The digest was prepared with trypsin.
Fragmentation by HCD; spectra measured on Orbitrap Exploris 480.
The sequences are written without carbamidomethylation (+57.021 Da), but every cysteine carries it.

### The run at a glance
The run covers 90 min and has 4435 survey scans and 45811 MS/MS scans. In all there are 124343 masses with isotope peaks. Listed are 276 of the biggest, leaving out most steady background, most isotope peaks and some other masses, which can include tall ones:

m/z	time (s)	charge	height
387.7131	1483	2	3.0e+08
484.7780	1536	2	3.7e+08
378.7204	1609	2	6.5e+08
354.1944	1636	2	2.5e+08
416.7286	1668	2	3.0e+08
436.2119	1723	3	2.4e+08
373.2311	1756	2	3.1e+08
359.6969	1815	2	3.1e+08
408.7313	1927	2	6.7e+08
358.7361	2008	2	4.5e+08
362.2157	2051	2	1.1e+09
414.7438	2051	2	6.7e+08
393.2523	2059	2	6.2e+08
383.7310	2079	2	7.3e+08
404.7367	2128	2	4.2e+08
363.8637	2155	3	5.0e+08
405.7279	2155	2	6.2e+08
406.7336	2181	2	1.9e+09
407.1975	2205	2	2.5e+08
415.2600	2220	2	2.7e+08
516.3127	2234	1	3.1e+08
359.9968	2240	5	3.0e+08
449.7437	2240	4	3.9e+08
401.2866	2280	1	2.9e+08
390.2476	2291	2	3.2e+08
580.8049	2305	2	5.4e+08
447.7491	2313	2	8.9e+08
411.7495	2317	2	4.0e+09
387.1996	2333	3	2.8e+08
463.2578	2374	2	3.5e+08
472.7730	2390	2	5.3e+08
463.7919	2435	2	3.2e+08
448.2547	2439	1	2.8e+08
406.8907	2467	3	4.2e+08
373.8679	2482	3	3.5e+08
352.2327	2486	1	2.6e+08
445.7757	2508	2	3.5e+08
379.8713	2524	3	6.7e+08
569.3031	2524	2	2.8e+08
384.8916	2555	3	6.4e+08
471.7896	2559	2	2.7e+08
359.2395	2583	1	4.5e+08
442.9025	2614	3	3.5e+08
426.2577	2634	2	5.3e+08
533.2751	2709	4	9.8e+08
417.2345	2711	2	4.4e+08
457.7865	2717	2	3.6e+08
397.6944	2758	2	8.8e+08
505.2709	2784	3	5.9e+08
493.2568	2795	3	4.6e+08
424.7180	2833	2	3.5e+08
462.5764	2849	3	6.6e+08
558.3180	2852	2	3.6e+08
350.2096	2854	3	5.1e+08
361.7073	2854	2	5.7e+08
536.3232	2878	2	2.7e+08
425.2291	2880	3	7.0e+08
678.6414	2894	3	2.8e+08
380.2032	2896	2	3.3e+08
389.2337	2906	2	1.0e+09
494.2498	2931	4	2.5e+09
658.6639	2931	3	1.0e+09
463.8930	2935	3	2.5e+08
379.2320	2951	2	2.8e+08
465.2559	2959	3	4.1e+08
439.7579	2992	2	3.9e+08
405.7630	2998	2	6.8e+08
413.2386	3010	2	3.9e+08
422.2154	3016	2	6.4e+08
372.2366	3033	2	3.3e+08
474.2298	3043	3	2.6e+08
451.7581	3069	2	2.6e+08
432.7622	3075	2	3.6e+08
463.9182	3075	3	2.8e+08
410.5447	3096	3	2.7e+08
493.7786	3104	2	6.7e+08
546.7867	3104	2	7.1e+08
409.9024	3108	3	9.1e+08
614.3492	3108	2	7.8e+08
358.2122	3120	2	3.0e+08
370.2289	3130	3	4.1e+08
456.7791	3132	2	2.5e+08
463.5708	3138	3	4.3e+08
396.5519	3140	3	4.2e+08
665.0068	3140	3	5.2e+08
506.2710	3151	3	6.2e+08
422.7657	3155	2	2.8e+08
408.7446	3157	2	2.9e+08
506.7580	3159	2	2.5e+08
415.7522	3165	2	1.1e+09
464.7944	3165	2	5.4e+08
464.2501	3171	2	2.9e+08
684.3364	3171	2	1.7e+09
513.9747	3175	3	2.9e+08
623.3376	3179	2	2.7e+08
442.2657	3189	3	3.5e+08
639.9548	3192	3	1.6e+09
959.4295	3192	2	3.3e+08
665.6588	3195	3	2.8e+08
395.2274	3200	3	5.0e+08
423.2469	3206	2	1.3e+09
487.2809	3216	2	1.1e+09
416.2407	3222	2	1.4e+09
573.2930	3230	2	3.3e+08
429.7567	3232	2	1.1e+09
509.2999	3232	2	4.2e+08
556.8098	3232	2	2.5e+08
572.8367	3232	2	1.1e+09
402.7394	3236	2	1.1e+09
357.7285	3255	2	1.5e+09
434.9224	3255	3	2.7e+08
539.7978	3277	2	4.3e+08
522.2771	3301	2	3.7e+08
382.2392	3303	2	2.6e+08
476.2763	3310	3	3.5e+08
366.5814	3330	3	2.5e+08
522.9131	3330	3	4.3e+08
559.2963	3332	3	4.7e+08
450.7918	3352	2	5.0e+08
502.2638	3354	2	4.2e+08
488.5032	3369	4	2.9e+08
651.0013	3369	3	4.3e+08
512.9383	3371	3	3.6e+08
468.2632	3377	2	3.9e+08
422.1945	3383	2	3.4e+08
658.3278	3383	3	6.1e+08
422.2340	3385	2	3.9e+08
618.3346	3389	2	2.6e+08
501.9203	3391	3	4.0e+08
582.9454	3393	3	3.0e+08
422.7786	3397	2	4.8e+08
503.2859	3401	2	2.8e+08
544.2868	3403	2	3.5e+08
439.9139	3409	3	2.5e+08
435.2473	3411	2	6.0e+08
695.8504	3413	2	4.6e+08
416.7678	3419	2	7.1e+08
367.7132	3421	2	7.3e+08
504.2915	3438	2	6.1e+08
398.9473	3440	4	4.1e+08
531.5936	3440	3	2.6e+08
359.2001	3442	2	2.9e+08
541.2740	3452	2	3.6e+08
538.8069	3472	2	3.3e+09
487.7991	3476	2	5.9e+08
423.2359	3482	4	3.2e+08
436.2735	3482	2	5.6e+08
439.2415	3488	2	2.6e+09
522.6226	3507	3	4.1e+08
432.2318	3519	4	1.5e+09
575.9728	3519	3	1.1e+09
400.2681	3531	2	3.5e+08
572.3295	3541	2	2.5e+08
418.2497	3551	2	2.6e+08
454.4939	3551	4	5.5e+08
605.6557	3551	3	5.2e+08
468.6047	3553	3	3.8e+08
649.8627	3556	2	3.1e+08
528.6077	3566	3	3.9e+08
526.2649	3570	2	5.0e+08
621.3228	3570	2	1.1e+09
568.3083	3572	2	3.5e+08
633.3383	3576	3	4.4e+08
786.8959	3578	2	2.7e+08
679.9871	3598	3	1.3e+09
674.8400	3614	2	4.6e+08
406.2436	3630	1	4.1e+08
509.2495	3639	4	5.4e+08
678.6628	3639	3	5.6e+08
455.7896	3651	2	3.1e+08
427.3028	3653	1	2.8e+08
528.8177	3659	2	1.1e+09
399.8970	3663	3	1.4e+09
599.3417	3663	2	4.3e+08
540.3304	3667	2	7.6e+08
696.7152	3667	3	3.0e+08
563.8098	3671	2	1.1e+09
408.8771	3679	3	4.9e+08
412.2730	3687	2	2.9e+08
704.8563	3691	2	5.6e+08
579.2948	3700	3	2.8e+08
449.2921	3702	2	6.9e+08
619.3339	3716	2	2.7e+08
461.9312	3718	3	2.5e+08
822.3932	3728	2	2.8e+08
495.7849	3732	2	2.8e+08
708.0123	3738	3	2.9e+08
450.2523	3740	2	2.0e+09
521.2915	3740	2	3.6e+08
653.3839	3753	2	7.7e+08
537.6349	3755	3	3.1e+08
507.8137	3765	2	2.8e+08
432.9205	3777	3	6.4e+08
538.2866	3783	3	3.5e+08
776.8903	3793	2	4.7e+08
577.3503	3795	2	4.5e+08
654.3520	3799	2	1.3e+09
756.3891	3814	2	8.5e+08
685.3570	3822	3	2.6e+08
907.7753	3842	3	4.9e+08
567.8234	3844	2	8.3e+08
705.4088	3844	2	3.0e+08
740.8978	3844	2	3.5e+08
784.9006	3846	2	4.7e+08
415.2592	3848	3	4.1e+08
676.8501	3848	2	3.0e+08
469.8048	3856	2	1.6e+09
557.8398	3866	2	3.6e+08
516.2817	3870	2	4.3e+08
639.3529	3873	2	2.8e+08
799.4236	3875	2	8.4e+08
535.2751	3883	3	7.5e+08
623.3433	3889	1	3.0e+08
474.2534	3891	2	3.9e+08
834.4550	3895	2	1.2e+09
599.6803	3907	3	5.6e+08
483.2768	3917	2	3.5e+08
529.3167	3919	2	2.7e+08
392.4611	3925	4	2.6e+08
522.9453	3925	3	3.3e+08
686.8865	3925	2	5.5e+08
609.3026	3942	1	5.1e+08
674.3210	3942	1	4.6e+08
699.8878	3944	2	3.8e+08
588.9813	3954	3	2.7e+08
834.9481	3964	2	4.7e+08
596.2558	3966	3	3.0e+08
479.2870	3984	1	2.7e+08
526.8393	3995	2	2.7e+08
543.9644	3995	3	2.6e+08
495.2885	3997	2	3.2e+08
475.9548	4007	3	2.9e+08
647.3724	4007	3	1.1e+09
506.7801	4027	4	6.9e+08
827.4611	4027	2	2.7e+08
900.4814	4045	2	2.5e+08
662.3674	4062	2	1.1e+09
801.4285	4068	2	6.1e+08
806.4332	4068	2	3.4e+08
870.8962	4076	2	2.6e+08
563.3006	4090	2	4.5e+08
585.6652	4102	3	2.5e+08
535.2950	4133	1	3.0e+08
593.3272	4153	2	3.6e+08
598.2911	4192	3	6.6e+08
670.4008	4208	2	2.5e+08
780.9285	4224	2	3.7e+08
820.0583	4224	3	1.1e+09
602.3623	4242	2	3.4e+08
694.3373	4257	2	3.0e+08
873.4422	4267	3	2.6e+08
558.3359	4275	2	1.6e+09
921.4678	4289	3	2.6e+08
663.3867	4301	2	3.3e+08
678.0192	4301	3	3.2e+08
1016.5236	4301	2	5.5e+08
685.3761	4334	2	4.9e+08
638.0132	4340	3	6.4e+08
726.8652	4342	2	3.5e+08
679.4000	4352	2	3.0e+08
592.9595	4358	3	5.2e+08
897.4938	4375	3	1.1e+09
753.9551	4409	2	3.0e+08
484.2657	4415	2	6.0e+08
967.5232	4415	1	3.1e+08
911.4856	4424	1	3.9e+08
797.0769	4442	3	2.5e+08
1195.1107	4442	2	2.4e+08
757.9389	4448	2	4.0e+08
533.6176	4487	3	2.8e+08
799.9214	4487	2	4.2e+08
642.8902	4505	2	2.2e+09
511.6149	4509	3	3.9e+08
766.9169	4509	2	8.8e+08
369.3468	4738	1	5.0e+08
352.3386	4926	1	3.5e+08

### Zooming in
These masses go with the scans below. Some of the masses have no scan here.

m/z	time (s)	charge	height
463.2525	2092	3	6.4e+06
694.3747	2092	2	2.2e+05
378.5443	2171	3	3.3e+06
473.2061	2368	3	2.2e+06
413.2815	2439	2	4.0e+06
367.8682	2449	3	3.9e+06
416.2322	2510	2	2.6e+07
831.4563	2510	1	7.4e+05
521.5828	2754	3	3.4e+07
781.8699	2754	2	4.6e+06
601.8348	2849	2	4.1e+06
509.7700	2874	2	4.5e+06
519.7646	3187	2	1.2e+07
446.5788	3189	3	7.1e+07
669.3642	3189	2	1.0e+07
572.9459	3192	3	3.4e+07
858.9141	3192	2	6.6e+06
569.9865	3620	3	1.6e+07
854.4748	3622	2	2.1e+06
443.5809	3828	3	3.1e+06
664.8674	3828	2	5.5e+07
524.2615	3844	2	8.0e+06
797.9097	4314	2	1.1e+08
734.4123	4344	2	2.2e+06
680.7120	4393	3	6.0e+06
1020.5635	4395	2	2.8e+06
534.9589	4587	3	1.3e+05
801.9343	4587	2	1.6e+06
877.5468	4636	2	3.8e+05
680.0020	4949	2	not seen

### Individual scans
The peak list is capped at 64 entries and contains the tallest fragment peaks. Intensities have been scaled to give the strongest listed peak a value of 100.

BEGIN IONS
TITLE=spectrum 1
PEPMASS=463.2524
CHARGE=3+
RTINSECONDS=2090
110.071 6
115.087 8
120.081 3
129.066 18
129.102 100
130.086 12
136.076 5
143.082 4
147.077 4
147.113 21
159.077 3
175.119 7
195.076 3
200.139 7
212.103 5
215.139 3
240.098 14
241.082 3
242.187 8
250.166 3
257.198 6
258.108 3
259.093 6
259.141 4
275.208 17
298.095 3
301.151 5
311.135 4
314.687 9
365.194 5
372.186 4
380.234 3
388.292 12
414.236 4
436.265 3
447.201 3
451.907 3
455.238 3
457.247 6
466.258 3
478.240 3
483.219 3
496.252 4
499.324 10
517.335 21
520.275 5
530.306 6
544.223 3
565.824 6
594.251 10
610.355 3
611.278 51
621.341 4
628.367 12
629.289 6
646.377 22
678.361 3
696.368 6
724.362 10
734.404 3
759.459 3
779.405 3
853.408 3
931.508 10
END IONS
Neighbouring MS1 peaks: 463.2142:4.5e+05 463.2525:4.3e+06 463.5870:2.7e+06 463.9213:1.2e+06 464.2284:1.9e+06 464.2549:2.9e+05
Matches:
* EQAKGDIEEIKK - 0.99
Ion assignments:
ion	m/z
y1	147.11
y2	275.21
y3	388.29
y4	517.34
y5	646.38
y6	759.46
y6++	380.23
y8	931.51
y8++	466.26
y9++	530.31
y10++	565.82
b2	258.11
b6	629.29
y1-H2O	129.10
y1-NH3	130.09
y2-H2O	257.20
y4-H2O	499.32
y4-H2O++	250.17
y5-H2O	628.37
y5-H2O++	314.69
y11-NH3++	621.34
b2-H2O	240.10
b2-NH3	241.08
b3-H2O	311.14
b5-H2O	496.25
b6-H2O	611.28
b7-H2O	724.36
b8-H2O	853.41
a3	301.15
int(AK)	200.14
int(IK)	242.19
int(EE)	259.09
int(AKGD)	372.19
int(KGDI)	414.24

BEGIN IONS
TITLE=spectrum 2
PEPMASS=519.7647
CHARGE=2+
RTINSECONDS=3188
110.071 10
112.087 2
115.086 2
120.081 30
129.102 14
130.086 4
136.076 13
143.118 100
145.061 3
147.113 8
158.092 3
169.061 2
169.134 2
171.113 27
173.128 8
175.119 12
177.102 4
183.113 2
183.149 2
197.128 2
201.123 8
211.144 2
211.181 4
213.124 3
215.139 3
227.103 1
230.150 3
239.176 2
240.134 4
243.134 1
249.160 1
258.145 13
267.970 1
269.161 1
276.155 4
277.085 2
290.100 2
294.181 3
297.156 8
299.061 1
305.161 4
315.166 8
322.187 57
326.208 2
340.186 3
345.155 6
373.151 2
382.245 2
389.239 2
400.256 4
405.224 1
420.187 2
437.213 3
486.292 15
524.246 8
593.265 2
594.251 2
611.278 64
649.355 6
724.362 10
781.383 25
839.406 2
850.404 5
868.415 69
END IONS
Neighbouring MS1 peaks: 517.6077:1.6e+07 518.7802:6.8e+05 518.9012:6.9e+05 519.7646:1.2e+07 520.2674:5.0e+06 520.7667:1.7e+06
Matches:
* GISGISSDFR - 0.99
Ion assignments:
ion	m/z
y1	175.12
y2	322.19
y3	437.21
y4	524.25
y5	611.28
y6	724.36
y7	781.38
y8	868.42
b2	171.11
b3	258.15
b4	315.17
y1-NH3	158.09
y2-NH3	305.16
y3-NH3	420.19
y5-H2O	593.27
y5-NH3	594.25
y8-H2O	850.40
b3-H2O	240.13
b4-H2O	297.16
a2	143.12
a3	230.15
int(SG)	145.06
int(IS-CO)	173.13
int(IS-H2O)	183.11
int(IS)	201.12
int(SSD)	290.10
imm R-NH3	112.09
imm F	120.08

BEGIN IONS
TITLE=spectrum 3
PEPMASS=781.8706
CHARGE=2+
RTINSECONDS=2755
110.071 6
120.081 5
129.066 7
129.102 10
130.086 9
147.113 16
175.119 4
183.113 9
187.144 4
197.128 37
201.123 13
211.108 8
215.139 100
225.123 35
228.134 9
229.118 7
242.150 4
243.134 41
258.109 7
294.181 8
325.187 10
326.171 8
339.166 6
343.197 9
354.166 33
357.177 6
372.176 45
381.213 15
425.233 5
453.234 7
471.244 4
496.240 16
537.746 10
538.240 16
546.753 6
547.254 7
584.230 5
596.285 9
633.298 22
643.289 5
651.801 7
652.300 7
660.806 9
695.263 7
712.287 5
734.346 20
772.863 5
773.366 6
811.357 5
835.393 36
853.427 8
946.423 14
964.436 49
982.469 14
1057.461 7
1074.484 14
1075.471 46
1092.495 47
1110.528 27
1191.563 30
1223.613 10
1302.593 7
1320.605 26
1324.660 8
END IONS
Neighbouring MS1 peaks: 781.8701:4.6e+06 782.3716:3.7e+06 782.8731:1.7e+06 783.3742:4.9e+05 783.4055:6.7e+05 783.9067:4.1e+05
Matches:
* EIEVQETTHDSFK - 0.99
Ion assignments:
ion	m/z
y1	147.11
y2	294.18
y3	381.21
y4	496.24
y5	633.30
y6	734.35
y7	835.39
y8	964.44
y9	1092.50
y9++	546.75
y10	1191.56
y10++	596.29
y11	1320.61
y11++	660.81
b2	243.13
b3	372.18
b4	471.24
y1-H2O	129.10
y1-NH3	130.09
y8-H2O	946.42
y9-H2O	1074.48
y9-NH3	1075.47
y9-H2O++	537.75
y9-NH3++	538.24
y11-H2O	1302.59
y11-H2O++	651.80
y11-NH3++	652.30
b2-H2O	225.12
b3-H2O	354.17
b4-H2O	453.23
a2	215.14
p-H2O++	772.86
int(EV-CO)	201.12
int(EV-H2O)	211.11
int(VQ)	228.13
int(EV)	229.12
int(QE)	258.11
int(EVQ-H2O)	339.17
int(EVQ)	357.18
imm H	110.07
imm F	120.08
y9++ isotope	547.25
p-H2O++ isotope	773.37

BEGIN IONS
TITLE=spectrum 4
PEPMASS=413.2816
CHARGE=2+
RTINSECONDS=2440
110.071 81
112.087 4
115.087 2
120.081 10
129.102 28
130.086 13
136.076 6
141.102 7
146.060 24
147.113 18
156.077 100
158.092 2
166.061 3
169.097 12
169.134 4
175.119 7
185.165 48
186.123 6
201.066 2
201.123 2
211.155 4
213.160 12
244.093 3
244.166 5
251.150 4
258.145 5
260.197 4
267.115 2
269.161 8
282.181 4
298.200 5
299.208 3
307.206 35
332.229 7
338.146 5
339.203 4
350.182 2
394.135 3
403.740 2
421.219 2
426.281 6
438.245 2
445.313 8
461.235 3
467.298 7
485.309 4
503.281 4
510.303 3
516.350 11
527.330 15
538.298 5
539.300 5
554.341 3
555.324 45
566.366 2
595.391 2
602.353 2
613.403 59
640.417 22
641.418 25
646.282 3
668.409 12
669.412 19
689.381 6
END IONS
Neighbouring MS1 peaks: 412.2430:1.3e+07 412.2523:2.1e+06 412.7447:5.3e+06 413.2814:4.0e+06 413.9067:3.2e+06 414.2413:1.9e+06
Matches:
* VIPAIGKK - 0.85
* none of these - 0.15
Ion assignments:
ion	m/z
y1	147.11
y3	332.23
y4	445.31
y5	516.35
y6	613.40
y6++	307.21
b2	213.16
y1-H2O	129.10
y1-NH3	130.09
a2	185.17
int(IPA)	282.18
int(IGK)	299.21
int(PAIG)	339.20
int(PAIGK)	467.30
Likely also present: KTHALSVNELK [z=3] - y2 260.20, b4 438.25, y4 503.28, y5 602.35, y6 689.38

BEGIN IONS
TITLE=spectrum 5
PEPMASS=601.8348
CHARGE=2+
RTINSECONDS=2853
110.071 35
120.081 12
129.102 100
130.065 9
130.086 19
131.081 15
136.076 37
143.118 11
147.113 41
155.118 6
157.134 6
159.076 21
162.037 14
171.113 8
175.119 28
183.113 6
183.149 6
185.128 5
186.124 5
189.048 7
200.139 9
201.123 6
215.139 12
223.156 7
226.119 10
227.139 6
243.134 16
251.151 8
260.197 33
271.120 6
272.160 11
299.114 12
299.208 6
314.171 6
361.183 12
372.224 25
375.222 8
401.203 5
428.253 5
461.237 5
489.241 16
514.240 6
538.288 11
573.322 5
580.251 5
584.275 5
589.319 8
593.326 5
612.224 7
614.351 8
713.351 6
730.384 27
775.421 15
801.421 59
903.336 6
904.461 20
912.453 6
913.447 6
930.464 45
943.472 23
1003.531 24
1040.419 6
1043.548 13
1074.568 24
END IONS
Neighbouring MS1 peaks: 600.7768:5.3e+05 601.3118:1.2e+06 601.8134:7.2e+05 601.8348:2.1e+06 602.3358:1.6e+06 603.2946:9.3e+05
Matches:
* KAVESVVDDIK - 0.99
Ion assignments:
ion	m/z
y1	147.11
y2	260.20
y3	375.22
y5	589.32
y7	775.42
y8	904.46
y9	1003.53
y10	1074.57
b2	200.14
b3	299.21
b4	428.25
b6	614.35
b9	943.47
y1-H2O	129.10
y1-NH3	130.09
b2-NH3	183.11
p-NH3++	593.33
int(VVD)	314.17
int(SVVD)	401.20

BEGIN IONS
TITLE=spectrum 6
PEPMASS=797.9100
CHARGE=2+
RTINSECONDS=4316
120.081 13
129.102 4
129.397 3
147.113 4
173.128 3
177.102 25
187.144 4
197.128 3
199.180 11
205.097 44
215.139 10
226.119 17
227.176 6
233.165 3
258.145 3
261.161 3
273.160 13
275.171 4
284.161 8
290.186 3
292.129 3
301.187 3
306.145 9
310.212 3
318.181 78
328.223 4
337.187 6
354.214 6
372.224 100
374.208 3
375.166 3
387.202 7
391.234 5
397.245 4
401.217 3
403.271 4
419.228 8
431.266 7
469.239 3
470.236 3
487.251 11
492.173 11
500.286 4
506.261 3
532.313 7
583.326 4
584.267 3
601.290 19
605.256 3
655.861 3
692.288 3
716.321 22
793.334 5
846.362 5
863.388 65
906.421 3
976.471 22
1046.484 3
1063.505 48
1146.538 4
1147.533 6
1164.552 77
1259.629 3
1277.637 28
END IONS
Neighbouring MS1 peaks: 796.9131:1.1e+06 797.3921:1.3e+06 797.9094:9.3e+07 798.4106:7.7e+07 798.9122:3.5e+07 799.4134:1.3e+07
Matches:
* GFIITSIFDNDPQK - 0.99
Ion assignments:
ion	m/z
y1	147.11
y2	275.17
y3	372.22
y4	487.25
y5	601.29
y6	716.32
y7	863.39
y8	976.47
y9	1063.51
y10	1164.55
y11	1277.64
b2	205.10
b3	318.18
b4	431.27
b5	532.31
y1-H2O	129.10
y2-NH3	258.15
y3-H2O	354.21
y4-H2O	469.24
y5-NH3	584.27
y7-NH3	846.36
y9-NH3	1046.48
y10-H2O	1146.54
y10-NH3	1147.53
y11-H2O	1259.63
a2	177.10
a3	290.19
a4	403.27
int(IT-CO)	187.14
int(IT-H2O)	197.13
int(II-CO)	199.18
int(IT)	215.14
int(PQ)	226.12
int(II)	227.18
int(FI-CO)	233.17
int(FI)	261.16
int(IIT-H2O)	310.21
int(IIT)	328.22
int(FDND)	492.17
imm F	120.08

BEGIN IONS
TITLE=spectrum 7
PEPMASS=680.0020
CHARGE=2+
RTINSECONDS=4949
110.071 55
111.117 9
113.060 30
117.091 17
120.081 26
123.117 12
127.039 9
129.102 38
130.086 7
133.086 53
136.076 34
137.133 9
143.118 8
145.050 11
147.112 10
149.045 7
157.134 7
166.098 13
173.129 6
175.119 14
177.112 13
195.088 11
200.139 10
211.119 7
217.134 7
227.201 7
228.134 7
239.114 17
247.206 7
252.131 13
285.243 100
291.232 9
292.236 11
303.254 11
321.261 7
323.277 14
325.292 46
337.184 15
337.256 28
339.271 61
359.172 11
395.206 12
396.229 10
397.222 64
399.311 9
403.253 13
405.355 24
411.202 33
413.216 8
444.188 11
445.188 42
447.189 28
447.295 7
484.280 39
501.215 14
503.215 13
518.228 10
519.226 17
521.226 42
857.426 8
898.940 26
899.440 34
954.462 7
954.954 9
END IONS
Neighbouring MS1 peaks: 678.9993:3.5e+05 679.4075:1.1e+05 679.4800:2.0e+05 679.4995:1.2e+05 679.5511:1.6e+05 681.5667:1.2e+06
Matches: no peptide assigned

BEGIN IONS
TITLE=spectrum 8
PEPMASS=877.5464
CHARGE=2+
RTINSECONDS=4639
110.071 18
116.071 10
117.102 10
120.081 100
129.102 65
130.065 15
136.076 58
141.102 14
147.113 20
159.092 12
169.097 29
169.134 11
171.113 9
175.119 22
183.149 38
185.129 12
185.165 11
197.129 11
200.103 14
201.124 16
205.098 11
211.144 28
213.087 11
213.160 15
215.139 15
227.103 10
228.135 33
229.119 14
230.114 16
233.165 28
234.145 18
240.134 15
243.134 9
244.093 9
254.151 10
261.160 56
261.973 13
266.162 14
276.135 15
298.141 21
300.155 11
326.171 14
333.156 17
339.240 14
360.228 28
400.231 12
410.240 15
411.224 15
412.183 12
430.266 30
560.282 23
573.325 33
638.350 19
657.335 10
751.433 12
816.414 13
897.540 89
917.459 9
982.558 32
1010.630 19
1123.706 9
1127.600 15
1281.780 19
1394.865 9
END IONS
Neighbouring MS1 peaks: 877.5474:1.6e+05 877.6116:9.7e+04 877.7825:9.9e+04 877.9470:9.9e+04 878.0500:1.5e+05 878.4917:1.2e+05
Matches:
* FLVLGTLIPQGELLIK - 0.90
Ion assignments:
ion	m/z
y1	147.11
y8	897.54
y9	1010.63
y10	1123.71
y12	1281.78
y13	1394.87
b2	261.16
b3	360.23
y1-H2O	129.10
a2	233.17
int(GEL)	300.16
int(PQGE)	412.18
int(PQGELL)	638.35
imm F	120.08

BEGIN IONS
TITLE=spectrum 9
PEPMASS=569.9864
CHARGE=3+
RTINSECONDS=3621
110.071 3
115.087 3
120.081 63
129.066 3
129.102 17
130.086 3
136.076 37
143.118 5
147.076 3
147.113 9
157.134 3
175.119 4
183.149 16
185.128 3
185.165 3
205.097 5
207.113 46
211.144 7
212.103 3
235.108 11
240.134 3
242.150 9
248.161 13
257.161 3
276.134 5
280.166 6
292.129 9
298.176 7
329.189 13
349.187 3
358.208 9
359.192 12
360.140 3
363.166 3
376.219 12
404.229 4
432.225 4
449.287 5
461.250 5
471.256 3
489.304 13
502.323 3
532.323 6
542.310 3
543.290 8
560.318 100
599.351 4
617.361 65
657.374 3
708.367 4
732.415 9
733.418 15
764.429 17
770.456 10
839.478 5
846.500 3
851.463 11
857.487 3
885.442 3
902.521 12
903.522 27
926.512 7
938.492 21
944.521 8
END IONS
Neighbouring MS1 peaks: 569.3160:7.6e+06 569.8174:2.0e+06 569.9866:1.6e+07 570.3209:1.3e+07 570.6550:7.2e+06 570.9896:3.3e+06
Matches:
* KQFGVPLSSFGAIQTK - 0.99
Ion assignments:
ion	m/z
y1	147.11
y2	248.16
y3	376.22
y4	489.30
y6	617.36
y7	764.43
y8	851.46
y9	938.49
b2	257.16
b3	404.23
b4	461.25
b5	560.32
b6	657.37
b6++	329.19
b7	770.46
b8	857.49
b9	944.52
y1-H2O	129.10
y1-NH3	130.09
y3-H2O	358.21
y3-NH3	359.19
y6-H2O	599.35
b2-NH3	240.13
b2-H2O++	120.08
b5-H2O	542.31
b5-NH3	543.29
b8-H2O	839.48
b9-H2O	926.51
a5	532.32
int(GA)	129.07
int(AI-CO)	157.13
int(PL-CO)	183.15
int(AI)	185.13
int(FG)	205.10
int(SF-CO)	207.11
int(PL)	211.14
int(SF)	235.11
int(IQ)	242.15
int(QF)	276.13
int(PLS-H2O)	280.17
int(SFG)	292.13
int(PLS)	298.18
int(SFGA)	363.17
int(QFGV)	432.23

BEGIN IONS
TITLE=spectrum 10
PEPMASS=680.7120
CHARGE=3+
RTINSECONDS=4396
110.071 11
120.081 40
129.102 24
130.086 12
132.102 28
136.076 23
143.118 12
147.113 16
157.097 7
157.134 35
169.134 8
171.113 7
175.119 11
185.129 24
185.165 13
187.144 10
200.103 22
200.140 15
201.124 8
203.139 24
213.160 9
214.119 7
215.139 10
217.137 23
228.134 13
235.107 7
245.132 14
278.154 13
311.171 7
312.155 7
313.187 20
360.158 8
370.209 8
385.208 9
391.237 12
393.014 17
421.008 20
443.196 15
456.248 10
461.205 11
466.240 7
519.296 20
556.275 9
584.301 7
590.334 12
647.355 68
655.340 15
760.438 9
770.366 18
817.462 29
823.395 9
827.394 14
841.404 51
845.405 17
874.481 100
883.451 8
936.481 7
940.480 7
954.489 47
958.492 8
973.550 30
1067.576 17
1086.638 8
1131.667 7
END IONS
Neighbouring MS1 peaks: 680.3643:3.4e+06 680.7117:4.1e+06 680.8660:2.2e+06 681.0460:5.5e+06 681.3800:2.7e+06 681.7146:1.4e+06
Matches:
* ALGGEQVDAILVGGIGAGALMK - 0.99
Ion assignments:
ion	m/z
y1	147.11
y2	278.15
y3	391.24
y5	519.30
y6	590.33
y7	647.36
y8	760.44
y9	817.46
y10	874.48
y11	973.55
y12	1086.64
b2	185.13
b6	556.28
b7	655.34
b8	770.37
b9	841.40
b10	954.49
b11	1067.58
y1-H2O	129.10
y1-NH3	130.09
b9-H2O	823.40
b10-H2O	936.48
a2	157.13
int(LG-CO)	143.12
int(VG)	157.10
int(LG)	171.11
int(LV-CO)	185.17
int(AGA)	200.10
int(QV-CO)	200.14
int(LV)	213.16
int(VGG)	214.12
int(LM-CO)	217.14
int(QV)	228.13
int(LM)	245.13
int(AGAL)	313.19

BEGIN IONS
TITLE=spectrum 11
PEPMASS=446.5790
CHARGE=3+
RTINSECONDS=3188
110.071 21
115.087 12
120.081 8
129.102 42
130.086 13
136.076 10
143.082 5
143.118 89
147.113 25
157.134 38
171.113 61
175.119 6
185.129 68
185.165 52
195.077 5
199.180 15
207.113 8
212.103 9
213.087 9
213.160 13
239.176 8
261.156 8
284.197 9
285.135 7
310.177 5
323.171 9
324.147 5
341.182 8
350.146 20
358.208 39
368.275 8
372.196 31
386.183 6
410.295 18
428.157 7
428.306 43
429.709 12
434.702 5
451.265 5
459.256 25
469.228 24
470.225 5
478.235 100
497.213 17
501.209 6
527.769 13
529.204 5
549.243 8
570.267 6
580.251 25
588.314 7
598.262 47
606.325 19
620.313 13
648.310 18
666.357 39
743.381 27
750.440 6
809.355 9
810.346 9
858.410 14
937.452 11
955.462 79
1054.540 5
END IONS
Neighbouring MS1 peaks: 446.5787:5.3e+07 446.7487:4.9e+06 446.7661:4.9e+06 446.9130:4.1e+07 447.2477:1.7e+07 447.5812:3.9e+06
Matches:
* VALVPDHFTPNK - 0.99
Ion assignments:
ion	m/z
y1	147.11
y2	261.16
y3	358.21
y4	459.26
y5	606.33
y6	743.38
y6++	372.20
y7	858.41
y7++	429.71
y8	955.46
y8++	478.24
y9	1054.54
y9++	527.77
b2	171.11
b3	284.20
y1-H2O	129.10
y1-NH3	130.09
y3-NH3	341.18
y5-H2O	588.31
y8-H2O	937.45
y8-H2O++	469.23
a2	143.12
int(AL-CO)	157.13
int(AL)	185.13
int(LV-CO)	185.17
int(PN)	212.10
int(PD)	213.09
int(LV)	213.16
int(HF)	285.14
int(PDH)	350.15
int(HFT)	386.18
int(PDHF)	497.21
int(DHFT)	501.21
int(PDHFT)	598.26
imm H	110.07
imm F	120.08

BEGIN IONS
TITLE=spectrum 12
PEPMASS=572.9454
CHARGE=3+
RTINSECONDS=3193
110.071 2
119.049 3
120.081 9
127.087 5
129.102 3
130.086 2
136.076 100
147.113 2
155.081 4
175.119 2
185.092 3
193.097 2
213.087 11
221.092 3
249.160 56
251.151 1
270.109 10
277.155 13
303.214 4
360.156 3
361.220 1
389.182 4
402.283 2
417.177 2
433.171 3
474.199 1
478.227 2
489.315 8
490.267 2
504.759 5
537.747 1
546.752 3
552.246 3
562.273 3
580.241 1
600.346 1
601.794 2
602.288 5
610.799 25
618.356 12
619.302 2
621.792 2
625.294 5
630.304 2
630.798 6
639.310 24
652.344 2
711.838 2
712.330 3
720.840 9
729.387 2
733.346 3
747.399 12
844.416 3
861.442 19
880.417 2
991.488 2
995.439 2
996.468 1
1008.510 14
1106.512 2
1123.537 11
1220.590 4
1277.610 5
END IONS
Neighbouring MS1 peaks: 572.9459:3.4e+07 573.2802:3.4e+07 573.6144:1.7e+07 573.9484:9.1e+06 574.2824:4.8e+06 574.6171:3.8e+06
Matches:
* YLYGPDFNEESVRK - 0.99
Ion assignments:
ion	m/z
y1	147.11
y2	303.21
y3	402.28
y4	489.32
y5	618.36
y6	747.40
y7	861.44
y8	1008.51
y8++	504.76
y9	1123.54
y9++	562.27
y10	1220.59
y10++	610.80
y11	1277.61
y11++	639.31
y12++	720.84
b2	277.16
y1-H2O	129.10
y1-NH3	130.09
y5-H2O	600.35
y6-H2O	729.39
y7-NH3	844.42
y8-NH3	991.49
y9-NH3	1106.51
y10-H2O++	601.79
y10-NH3++	602.29
y11-H2O++	630.30
y11-NH3++	630.80
y12-H2O++	711.84
y12-NH3++	712.33
a2	249.16
int(GP-CO)	127.09
int(GP)	155.08
int(PD-CO)	185.09
int(YG-CO)	193.10
int(PD)	213.09
int(YG)	221.09
int(GPD)	270.11
int(PDF)	360.16
int(GPDF)	417.18
int(YGPD)	433.17
int(PDFN)	474.20
imm F	120.08
imm Y	136.08

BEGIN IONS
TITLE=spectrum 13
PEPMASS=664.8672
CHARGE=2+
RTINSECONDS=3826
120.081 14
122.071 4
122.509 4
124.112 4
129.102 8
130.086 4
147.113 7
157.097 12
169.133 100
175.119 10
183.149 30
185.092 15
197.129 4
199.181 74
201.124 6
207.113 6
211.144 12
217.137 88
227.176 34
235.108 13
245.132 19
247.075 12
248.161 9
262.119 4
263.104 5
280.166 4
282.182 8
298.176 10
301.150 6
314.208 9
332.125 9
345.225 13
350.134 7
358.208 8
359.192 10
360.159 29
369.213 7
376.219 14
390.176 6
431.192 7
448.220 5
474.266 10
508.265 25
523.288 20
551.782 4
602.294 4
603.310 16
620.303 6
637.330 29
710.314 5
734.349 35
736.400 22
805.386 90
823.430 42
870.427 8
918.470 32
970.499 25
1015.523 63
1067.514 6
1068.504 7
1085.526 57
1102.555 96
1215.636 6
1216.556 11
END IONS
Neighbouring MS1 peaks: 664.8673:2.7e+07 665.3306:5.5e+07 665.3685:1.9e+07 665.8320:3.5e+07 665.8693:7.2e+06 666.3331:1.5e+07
Matches:
* IISPIAMEEGLR - 0.99
Ion assignments:
ion	m/z
y1	175.12
y3	345.23
y4	474.27
y5	603.31
y6	734.35
y7	805.39
y8	918.47
y9	1015.52
y9++	508.27
y10	1102.56
y10++	551.78
y11	1215.64
b2	227.18
b3	314.21
y10-NH3	1085.53
a2	199.18
int(SP-CO)	157.10
int(PI-CO)	183.15
int(SP)	185.09
int(IS)	201.12
int(PI)	211.14
int(ISP-H2O)	280.17
int(PIA)	282.18
int(ISP)	298.18
int(AME)	332.13
int(SPIA)	369.21

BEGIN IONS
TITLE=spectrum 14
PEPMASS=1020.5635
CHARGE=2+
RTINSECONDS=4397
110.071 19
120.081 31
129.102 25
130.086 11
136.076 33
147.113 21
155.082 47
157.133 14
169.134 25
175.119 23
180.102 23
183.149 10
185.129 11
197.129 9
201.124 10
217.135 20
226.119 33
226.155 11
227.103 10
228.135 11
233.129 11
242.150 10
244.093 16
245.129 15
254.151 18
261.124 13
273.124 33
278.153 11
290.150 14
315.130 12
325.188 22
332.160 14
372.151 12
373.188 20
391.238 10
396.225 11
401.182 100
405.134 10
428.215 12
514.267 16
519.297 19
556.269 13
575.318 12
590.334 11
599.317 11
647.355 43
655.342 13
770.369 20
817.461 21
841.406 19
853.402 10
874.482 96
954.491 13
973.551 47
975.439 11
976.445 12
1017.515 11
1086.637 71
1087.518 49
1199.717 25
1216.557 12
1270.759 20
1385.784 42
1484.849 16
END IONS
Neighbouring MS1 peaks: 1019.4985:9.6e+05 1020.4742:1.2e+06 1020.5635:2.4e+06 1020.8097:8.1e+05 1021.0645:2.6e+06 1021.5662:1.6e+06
Same neutral mass as scan 10, in a different charge state and at about the same time. Shared peaks include scan 10's y3, y5, y6, y7, y9, y10, y11 and y12.
Matches:
* ALGGEQVDAILVGGIGAGALMK - 0.99
Ion assignments:
ion	m/z
y1	147.11
y2	278.15
y3	391.24
y5	519.30
y6	590.33
y7	647.36
y9	817.46
y10	874.48
y11	973.55
y12	1086.64
y13	1199.72
y14	1270.76
y15	1385.78
y16	1484.85
b2	185.13
b3	242.15
b5	428.22
b6	556.27
b7	655.34
b8	770.37
b9	841.41
b10	954.49
y1-H2O	129.10
y1-NH3	130.09
y2-NH3	261.12
a2	157.13
int(QV)	228.14
int(GGE)	244.09
int(GEQ)	315.13
int(GGEQ)	372.15

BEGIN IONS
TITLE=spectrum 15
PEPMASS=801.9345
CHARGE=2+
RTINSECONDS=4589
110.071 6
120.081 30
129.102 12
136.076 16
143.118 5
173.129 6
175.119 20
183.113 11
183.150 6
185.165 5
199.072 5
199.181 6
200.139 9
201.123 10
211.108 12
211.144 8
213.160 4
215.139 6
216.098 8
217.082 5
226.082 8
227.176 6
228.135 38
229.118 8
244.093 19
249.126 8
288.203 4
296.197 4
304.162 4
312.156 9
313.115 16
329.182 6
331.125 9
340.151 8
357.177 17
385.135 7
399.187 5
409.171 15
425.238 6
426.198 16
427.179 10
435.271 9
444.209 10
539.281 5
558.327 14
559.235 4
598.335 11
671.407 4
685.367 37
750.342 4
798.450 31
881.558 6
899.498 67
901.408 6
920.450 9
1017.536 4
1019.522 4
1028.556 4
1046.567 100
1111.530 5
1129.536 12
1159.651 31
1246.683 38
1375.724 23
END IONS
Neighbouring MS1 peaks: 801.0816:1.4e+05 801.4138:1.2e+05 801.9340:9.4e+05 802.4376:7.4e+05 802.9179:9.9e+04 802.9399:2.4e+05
Matches:
* LNESLFTLSYFLR - 0.90
Ion assignments:
ion	m/z
y1	175.12
y2	288.20
y3	435.27
y4	598.34
y5	685.37
y6	798.45
y7	899.50
y8	1046.57
y9	1159.65
y10	1246.68
y11	1375.72
b2	228.14
b3	357.18
b4	444.21
y8-H2O	1028.56
b2-NH3	211.11
b3-NH3	340.15
b4-H2O	426.20
b4-NH3	427.18
b5-H2O	539.28
a2	200.14
a3	329.18
int(SL-CO)	173.13
int(SL-H2O)	183.11
int(ES-H2O)	199.07
int(SL)	201.12
int(TL)	215.14
int(NE-CO)	216.10
int(ES)	217.08
int(NE-H2O)	226.08
int(NE)	244.09
int(NES-H2O)	313.12
int(NES)	331.13
imm F	120.08
imm Y	136.08

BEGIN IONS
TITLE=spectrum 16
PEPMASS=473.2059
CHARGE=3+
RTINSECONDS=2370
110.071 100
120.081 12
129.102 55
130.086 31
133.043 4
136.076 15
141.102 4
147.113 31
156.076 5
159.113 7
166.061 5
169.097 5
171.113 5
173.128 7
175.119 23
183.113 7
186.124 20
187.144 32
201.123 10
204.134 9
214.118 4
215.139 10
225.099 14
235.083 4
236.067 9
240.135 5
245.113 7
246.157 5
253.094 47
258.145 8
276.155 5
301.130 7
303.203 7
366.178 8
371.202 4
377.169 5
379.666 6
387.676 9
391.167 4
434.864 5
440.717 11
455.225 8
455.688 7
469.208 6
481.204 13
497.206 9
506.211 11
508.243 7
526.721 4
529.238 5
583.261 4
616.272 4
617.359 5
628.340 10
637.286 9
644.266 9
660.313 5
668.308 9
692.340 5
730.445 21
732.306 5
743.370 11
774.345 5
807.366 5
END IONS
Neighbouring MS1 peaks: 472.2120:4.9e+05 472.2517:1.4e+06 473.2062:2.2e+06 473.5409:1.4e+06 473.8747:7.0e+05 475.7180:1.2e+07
Matches:
* DHLDYHETMEK - 0.99
Ion assignments:
ion	m/z
y1	147.11
y2	276.16
y4	508.24
y5	637.29
y6	774.35
y6++	387.68
y7++	469.21
y8++	526.72
y9++	583.26
y10+++	434.86
b2	253.09
b3	366.18
b4	481.20
b5	644.27
b6++	391.17
b7++	455.69
b8++	506.21
y1-H2O	129.10
y1-NH3	130.09
y2-H2O	258.15
b2-H2O	235.08
b8-H2O++	497.21
a2	225.10
a5	616.27
int(YH)	301.13
int(HLDY)	529.24
imm H	110.07
imm Y	136.08

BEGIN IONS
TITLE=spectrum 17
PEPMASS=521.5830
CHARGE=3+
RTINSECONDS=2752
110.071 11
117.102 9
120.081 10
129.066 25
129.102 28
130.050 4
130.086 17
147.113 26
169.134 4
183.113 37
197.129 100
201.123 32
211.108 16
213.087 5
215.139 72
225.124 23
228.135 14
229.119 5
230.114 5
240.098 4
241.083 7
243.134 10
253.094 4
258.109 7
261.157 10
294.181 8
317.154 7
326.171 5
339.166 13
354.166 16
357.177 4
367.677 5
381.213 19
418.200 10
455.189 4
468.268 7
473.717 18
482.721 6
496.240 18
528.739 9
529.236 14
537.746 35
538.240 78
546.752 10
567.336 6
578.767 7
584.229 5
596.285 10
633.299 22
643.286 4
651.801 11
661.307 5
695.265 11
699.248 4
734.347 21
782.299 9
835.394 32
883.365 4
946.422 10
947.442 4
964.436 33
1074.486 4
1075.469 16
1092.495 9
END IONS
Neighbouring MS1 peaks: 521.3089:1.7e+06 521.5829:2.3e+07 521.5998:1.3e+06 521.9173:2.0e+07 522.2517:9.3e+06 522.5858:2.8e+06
The same neutral mass as scan 3, in a different charge state and at about the same time. Recurring here: scan 3's y4, y5, y6, y7, y8, y9, y9++ and y10++.
Matches:
* EIEVQETTHDSFK - 0.99
Ion assignments:
ion	m/z
y1	147.11
y2	294.18
y3	381.21
y4	496.24
y5	633.30
y5++	317.15
y6	734.35
y6++	367.68
y7	835.39
y7++	418.20
y8	964.44
y8++	482.72
y9	1092.50
y9++	546.75
y10++	596.29
b2	243.13
y1-H2O	129.10
y1-NH3	130.09
y8-H2O	946.42
y8-H2O++	473.72
y9-H2O	1074.49
y9-NH3	1075.47
y9-H2O++	537.75
y9-NH3++	538.24
y11-H2O++	651.80
b2-H2O	225.12
b3-H2O	354.17
a2	215.14
int(EV-CO)	201.12
int(EV-H2O)	211.11
int(VQ)	228.14
int(EV)	229.12
int(QE-CO)	230.11
int(QE-H2O)	240.10
int(HD)	253.09
int(QE)	258.11
int(EVQ-H2O)	339.17
int(EVQ)	357.18
int(TTHD)	455.19
imm H	110.07
imm F	120.08

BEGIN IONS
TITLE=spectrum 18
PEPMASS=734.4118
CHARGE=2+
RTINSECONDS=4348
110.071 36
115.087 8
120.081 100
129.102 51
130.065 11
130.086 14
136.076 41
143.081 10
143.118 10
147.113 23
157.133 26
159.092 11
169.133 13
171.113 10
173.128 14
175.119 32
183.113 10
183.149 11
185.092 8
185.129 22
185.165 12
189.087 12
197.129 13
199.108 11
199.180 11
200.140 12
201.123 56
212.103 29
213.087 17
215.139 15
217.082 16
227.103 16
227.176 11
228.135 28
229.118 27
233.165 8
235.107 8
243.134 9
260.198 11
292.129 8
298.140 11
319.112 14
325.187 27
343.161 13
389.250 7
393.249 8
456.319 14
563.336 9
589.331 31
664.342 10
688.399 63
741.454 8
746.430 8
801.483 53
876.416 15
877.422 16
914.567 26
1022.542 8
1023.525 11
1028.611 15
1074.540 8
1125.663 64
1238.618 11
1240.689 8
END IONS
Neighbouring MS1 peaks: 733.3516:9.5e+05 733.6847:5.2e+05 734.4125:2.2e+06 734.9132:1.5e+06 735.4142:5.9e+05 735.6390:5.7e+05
Matches:
* GGLDPNLIVAEITR - 0.99
Ion assignments:
ion	m/z
y1	175.12
y3	389.25
y5	589.33
y6	688.40
y7	801.48
y8	914.57
y9	1028.61
y10	1125.66
y10++	563.34
y11	1240.69
b3	228.14
b4	343.16
a3	200.14
int(PNL)	325.19

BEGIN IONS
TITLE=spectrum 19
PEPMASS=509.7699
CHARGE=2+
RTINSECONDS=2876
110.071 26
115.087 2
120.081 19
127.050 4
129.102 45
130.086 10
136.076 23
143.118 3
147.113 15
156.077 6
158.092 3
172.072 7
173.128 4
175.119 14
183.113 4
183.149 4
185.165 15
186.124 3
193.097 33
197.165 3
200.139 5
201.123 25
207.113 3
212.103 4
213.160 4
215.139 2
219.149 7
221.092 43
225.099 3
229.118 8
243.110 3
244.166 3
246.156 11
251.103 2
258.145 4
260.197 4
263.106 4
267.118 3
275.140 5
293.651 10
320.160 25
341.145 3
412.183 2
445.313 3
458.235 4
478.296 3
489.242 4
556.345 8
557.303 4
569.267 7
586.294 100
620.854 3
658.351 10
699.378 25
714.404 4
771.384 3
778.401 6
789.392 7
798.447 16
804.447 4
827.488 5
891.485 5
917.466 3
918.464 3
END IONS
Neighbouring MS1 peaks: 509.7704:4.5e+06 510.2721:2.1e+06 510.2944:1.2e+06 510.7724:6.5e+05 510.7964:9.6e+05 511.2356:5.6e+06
Matches:
* GYVIPNEAR - 0.99
Ion assignments:
ion	m/z
y1	175.12
y2	246.16
y4	489.24
y5	586.29
y5++	293.65
y6	699.38
y7	798.45
b2	221.09
b3	320.16
y1-NH3	158.09
y5-NH3	569.27
a2	193.10
int(VI-CO)	185.17
int(PN)	212.10
int(VI)	213.16
int(PNE)	341.15
int(PNEA)	412.18
imm Y	136.08

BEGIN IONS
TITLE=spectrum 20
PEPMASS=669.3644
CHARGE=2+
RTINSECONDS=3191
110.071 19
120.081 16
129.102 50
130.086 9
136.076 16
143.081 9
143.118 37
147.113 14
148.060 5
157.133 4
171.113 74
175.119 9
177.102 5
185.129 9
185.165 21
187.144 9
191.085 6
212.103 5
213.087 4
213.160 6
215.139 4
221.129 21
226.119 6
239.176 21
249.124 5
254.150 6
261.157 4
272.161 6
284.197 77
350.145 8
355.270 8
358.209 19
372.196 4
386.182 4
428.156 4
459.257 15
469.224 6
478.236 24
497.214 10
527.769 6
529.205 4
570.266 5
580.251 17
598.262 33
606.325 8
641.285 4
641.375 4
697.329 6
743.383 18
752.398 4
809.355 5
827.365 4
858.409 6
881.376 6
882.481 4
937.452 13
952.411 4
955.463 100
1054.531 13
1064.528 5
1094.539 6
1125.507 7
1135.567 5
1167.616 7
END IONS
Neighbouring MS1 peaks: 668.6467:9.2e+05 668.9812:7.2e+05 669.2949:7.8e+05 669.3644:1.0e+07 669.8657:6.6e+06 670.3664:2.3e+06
Same neutral mass as scan 11, at another charge and at about the same time. Recurring here: scan 11's y5, y6, y6++, y7, y8, y8++, y9 and y9++.
Matches:
* VALVPDHFTPNK - 0.99
Ion assignments:
ion	m/z
y1	147.11
y2	261.16
y3	358.21
y4	459.26
y5	606.33
y6	743.38
y6++	372.20
y7	858.41
y8	955.46
y8++	478.24
y9	1054.53
y9++	527.77
y10	1167.62
b2	171.11
b3	284.20
y1-H2O	129.10
y1-NH3	130.09
y8-H2O	937.45
a2	143.12
int(AL-CO)	157.13
int(AL)	185.13
int(LV-CO)	185.17
int(PN)	212.10
int(PD)	213.09
int(LV)	213.16
int(FT-CO)	221.13
int(FT)	249.12
int(PDH)	350.15
int(HFT)	386.18
int(PDHF)	497.21
int(PDHFT)	598.26
imm H	110.07
imm F	120.08

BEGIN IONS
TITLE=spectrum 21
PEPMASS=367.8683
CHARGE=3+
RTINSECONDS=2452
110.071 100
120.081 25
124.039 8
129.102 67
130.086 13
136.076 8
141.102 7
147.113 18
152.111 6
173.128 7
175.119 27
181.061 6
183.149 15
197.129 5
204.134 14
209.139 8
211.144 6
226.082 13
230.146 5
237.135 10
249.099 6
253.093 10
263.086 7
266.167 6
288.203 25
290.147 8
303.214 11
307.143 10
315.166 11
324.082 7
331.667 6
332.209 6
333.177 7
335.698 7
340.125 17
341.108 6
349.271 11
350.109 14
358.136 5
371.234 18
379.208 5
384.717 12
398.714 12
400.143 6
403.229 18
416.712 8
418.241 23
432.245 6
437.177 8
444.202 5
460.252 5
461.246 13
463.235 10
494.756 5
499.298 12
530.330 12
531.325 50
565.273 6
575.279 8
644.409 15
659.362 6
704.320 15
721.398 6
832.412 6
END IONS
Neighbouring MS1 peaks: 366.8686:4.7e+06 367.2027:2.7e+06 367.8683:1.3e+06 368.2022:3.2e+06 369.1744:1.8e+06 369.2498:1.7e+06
Matches:
* LGVKEDGDLR - 0.90
Ion assignments:
ion	m/z
y1	175.12
y2	288.20
y3	403.23
y4	460.25
y5	575.28
y6	704.32
y7	832.41
y7++	416.71
y9++	494.76

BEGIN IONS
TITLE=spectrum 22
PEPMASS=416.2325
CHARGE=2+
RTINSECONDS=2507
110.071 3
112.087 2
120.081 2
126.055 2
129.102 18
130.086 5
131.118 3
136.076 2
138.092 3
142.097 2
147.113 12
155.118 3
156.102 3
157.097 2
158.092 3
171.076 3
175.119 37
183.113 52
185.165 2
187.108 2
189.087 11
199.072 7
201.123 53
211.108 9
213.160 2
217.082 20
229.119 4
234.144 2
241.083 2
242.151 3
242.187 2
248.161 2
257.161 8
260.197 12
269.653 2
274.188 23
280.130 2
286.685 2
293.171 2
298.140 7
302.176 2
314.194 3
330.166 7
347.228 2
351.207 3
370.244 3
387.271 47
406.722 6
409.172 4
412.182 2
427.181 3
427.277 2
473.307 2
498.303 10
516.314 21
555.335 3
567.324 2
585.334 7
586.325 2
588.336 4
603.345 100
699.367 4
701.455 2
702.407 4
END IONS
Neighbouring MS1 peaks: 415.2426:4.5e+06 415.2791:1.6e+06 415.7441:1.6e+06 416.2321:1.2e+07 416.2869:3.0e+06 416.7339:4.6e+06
Matches:
* EVSEIVR - 0.95
Ion assignments:
ion	m/z
y1	175.12
y2	274.19
y3	387.27
y4	516.31
y5	603.35
y5++	302.18
b2	229.12
y1-NH3	158.09
y2-NH3	257.16
y3-NH3	370.24
y4-H2O	498.30
y5-H2O	585.33
y5-NH3	586.33
y5-H2O++	293.17
b2-H2O	211.11
b3-H2O	298.14
b4-H2O	427.18
a2	201.12
int(IV-CO)	185.17
int(VS)	187.11
int(SE-CO)	189.09
int(SE-H2O)	199.07
int(IV)	213.16
int(SE)	217.08
int(SEI)	330.17
imm R-NH3	112.09

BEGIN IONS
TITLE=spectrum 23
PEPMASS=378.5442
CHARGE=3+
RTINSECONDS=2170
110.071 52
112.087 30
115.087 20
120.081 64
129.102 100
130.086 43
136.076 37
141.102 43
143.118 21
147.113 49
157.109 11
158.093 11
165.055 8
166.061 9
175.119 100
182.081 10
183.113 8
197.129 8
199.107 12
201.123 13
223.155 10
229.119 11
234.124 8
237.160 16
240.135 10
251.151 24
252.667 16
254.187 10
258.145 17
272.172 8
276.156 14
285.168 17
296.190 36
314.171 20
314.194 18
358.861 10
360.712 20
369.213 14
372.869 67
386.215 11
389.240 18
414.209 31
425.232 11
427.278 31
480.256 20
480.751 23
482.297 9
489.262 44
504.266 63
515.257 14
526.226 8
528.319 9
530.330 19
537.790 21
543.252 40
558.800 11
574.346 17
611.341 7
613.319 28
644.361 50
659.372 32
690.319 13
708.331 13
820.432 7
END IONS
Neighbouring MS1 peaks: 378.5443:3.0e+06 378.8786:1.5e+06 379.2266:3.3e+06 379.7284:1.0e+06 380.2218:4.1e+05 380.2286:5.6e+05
Matches:
* RQEEFLRR - 0.99
Ion assignments:
ion	m/z
y1	175.12
y4++	296.19
y5++	360.71
y6++	425.23
y7++	489.26
b2	285.17
b3	414.21
b4	543.25
b5	690.32
b7++	480.26
y1-H2O	157.11
y1-NH3	158.09
y2-NH3	314.19
y3-NH3	427.28
y4-NH3	574.35
y7-NH3++	480.75
b4-NH3	526.23
a3	386.22
a4	515.26
p-NH3+++	372.87
imm R-NH3	112.09
imm F	120.08

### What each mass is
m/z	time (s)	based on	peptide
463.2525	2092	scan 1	EQAKGDIEEIKK
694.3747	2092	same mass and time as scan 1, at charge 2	EQAKGDIEEIKK
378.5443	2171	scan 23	RQEEFLRR
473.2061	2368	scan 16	DHLDYHETMEK
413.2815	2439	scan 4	VIPAIGKK
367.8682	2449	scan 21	LGVKEDGDLR
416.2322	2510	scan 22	EVSEIVR
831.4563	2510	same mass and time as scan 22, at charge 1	EVSEIVR
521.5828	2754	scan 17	EIEVQETTHDSFK
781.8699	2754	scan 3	EIEVQETTHDSFK
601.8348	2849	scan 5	KAVESVVDDIK
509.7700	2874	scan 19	GYVIPNEAR
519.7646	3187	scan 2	GISGISSDFR
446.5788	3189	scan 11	VALVPDHFTPNK
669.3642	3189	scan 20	VALVPDHFTPNK
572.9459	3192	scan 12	YLYGPDFNEESVRK
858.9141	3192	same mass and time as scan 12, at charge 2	YLYGPDFNEESVRK
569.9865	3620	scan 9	KQFGVPLSSFGAIQTK
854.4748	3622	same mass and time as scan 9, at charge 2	KQFGVPLSSFGAIQTK
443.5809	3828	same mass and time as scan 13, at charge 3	IISPIAMEEGLR
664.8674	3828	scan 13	IISPIAMEEGLR
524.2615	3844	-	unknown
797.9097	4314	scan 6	GFIITSIFDNDPQK
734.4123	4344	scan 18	GGLDPNLIVAEITR
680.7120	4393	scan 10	ALGGEQVDAILVGGIGAGALMK
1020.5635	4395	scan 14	ALGGEQVDAILVGGIGAGALMK
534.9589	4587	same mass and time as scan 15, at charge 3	LNESLFTLSYFLR
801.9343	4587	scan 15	LNESLFTLSYFLR
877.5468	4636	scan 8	FLVLGTLIPQGELLIK
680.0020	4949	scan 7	unknown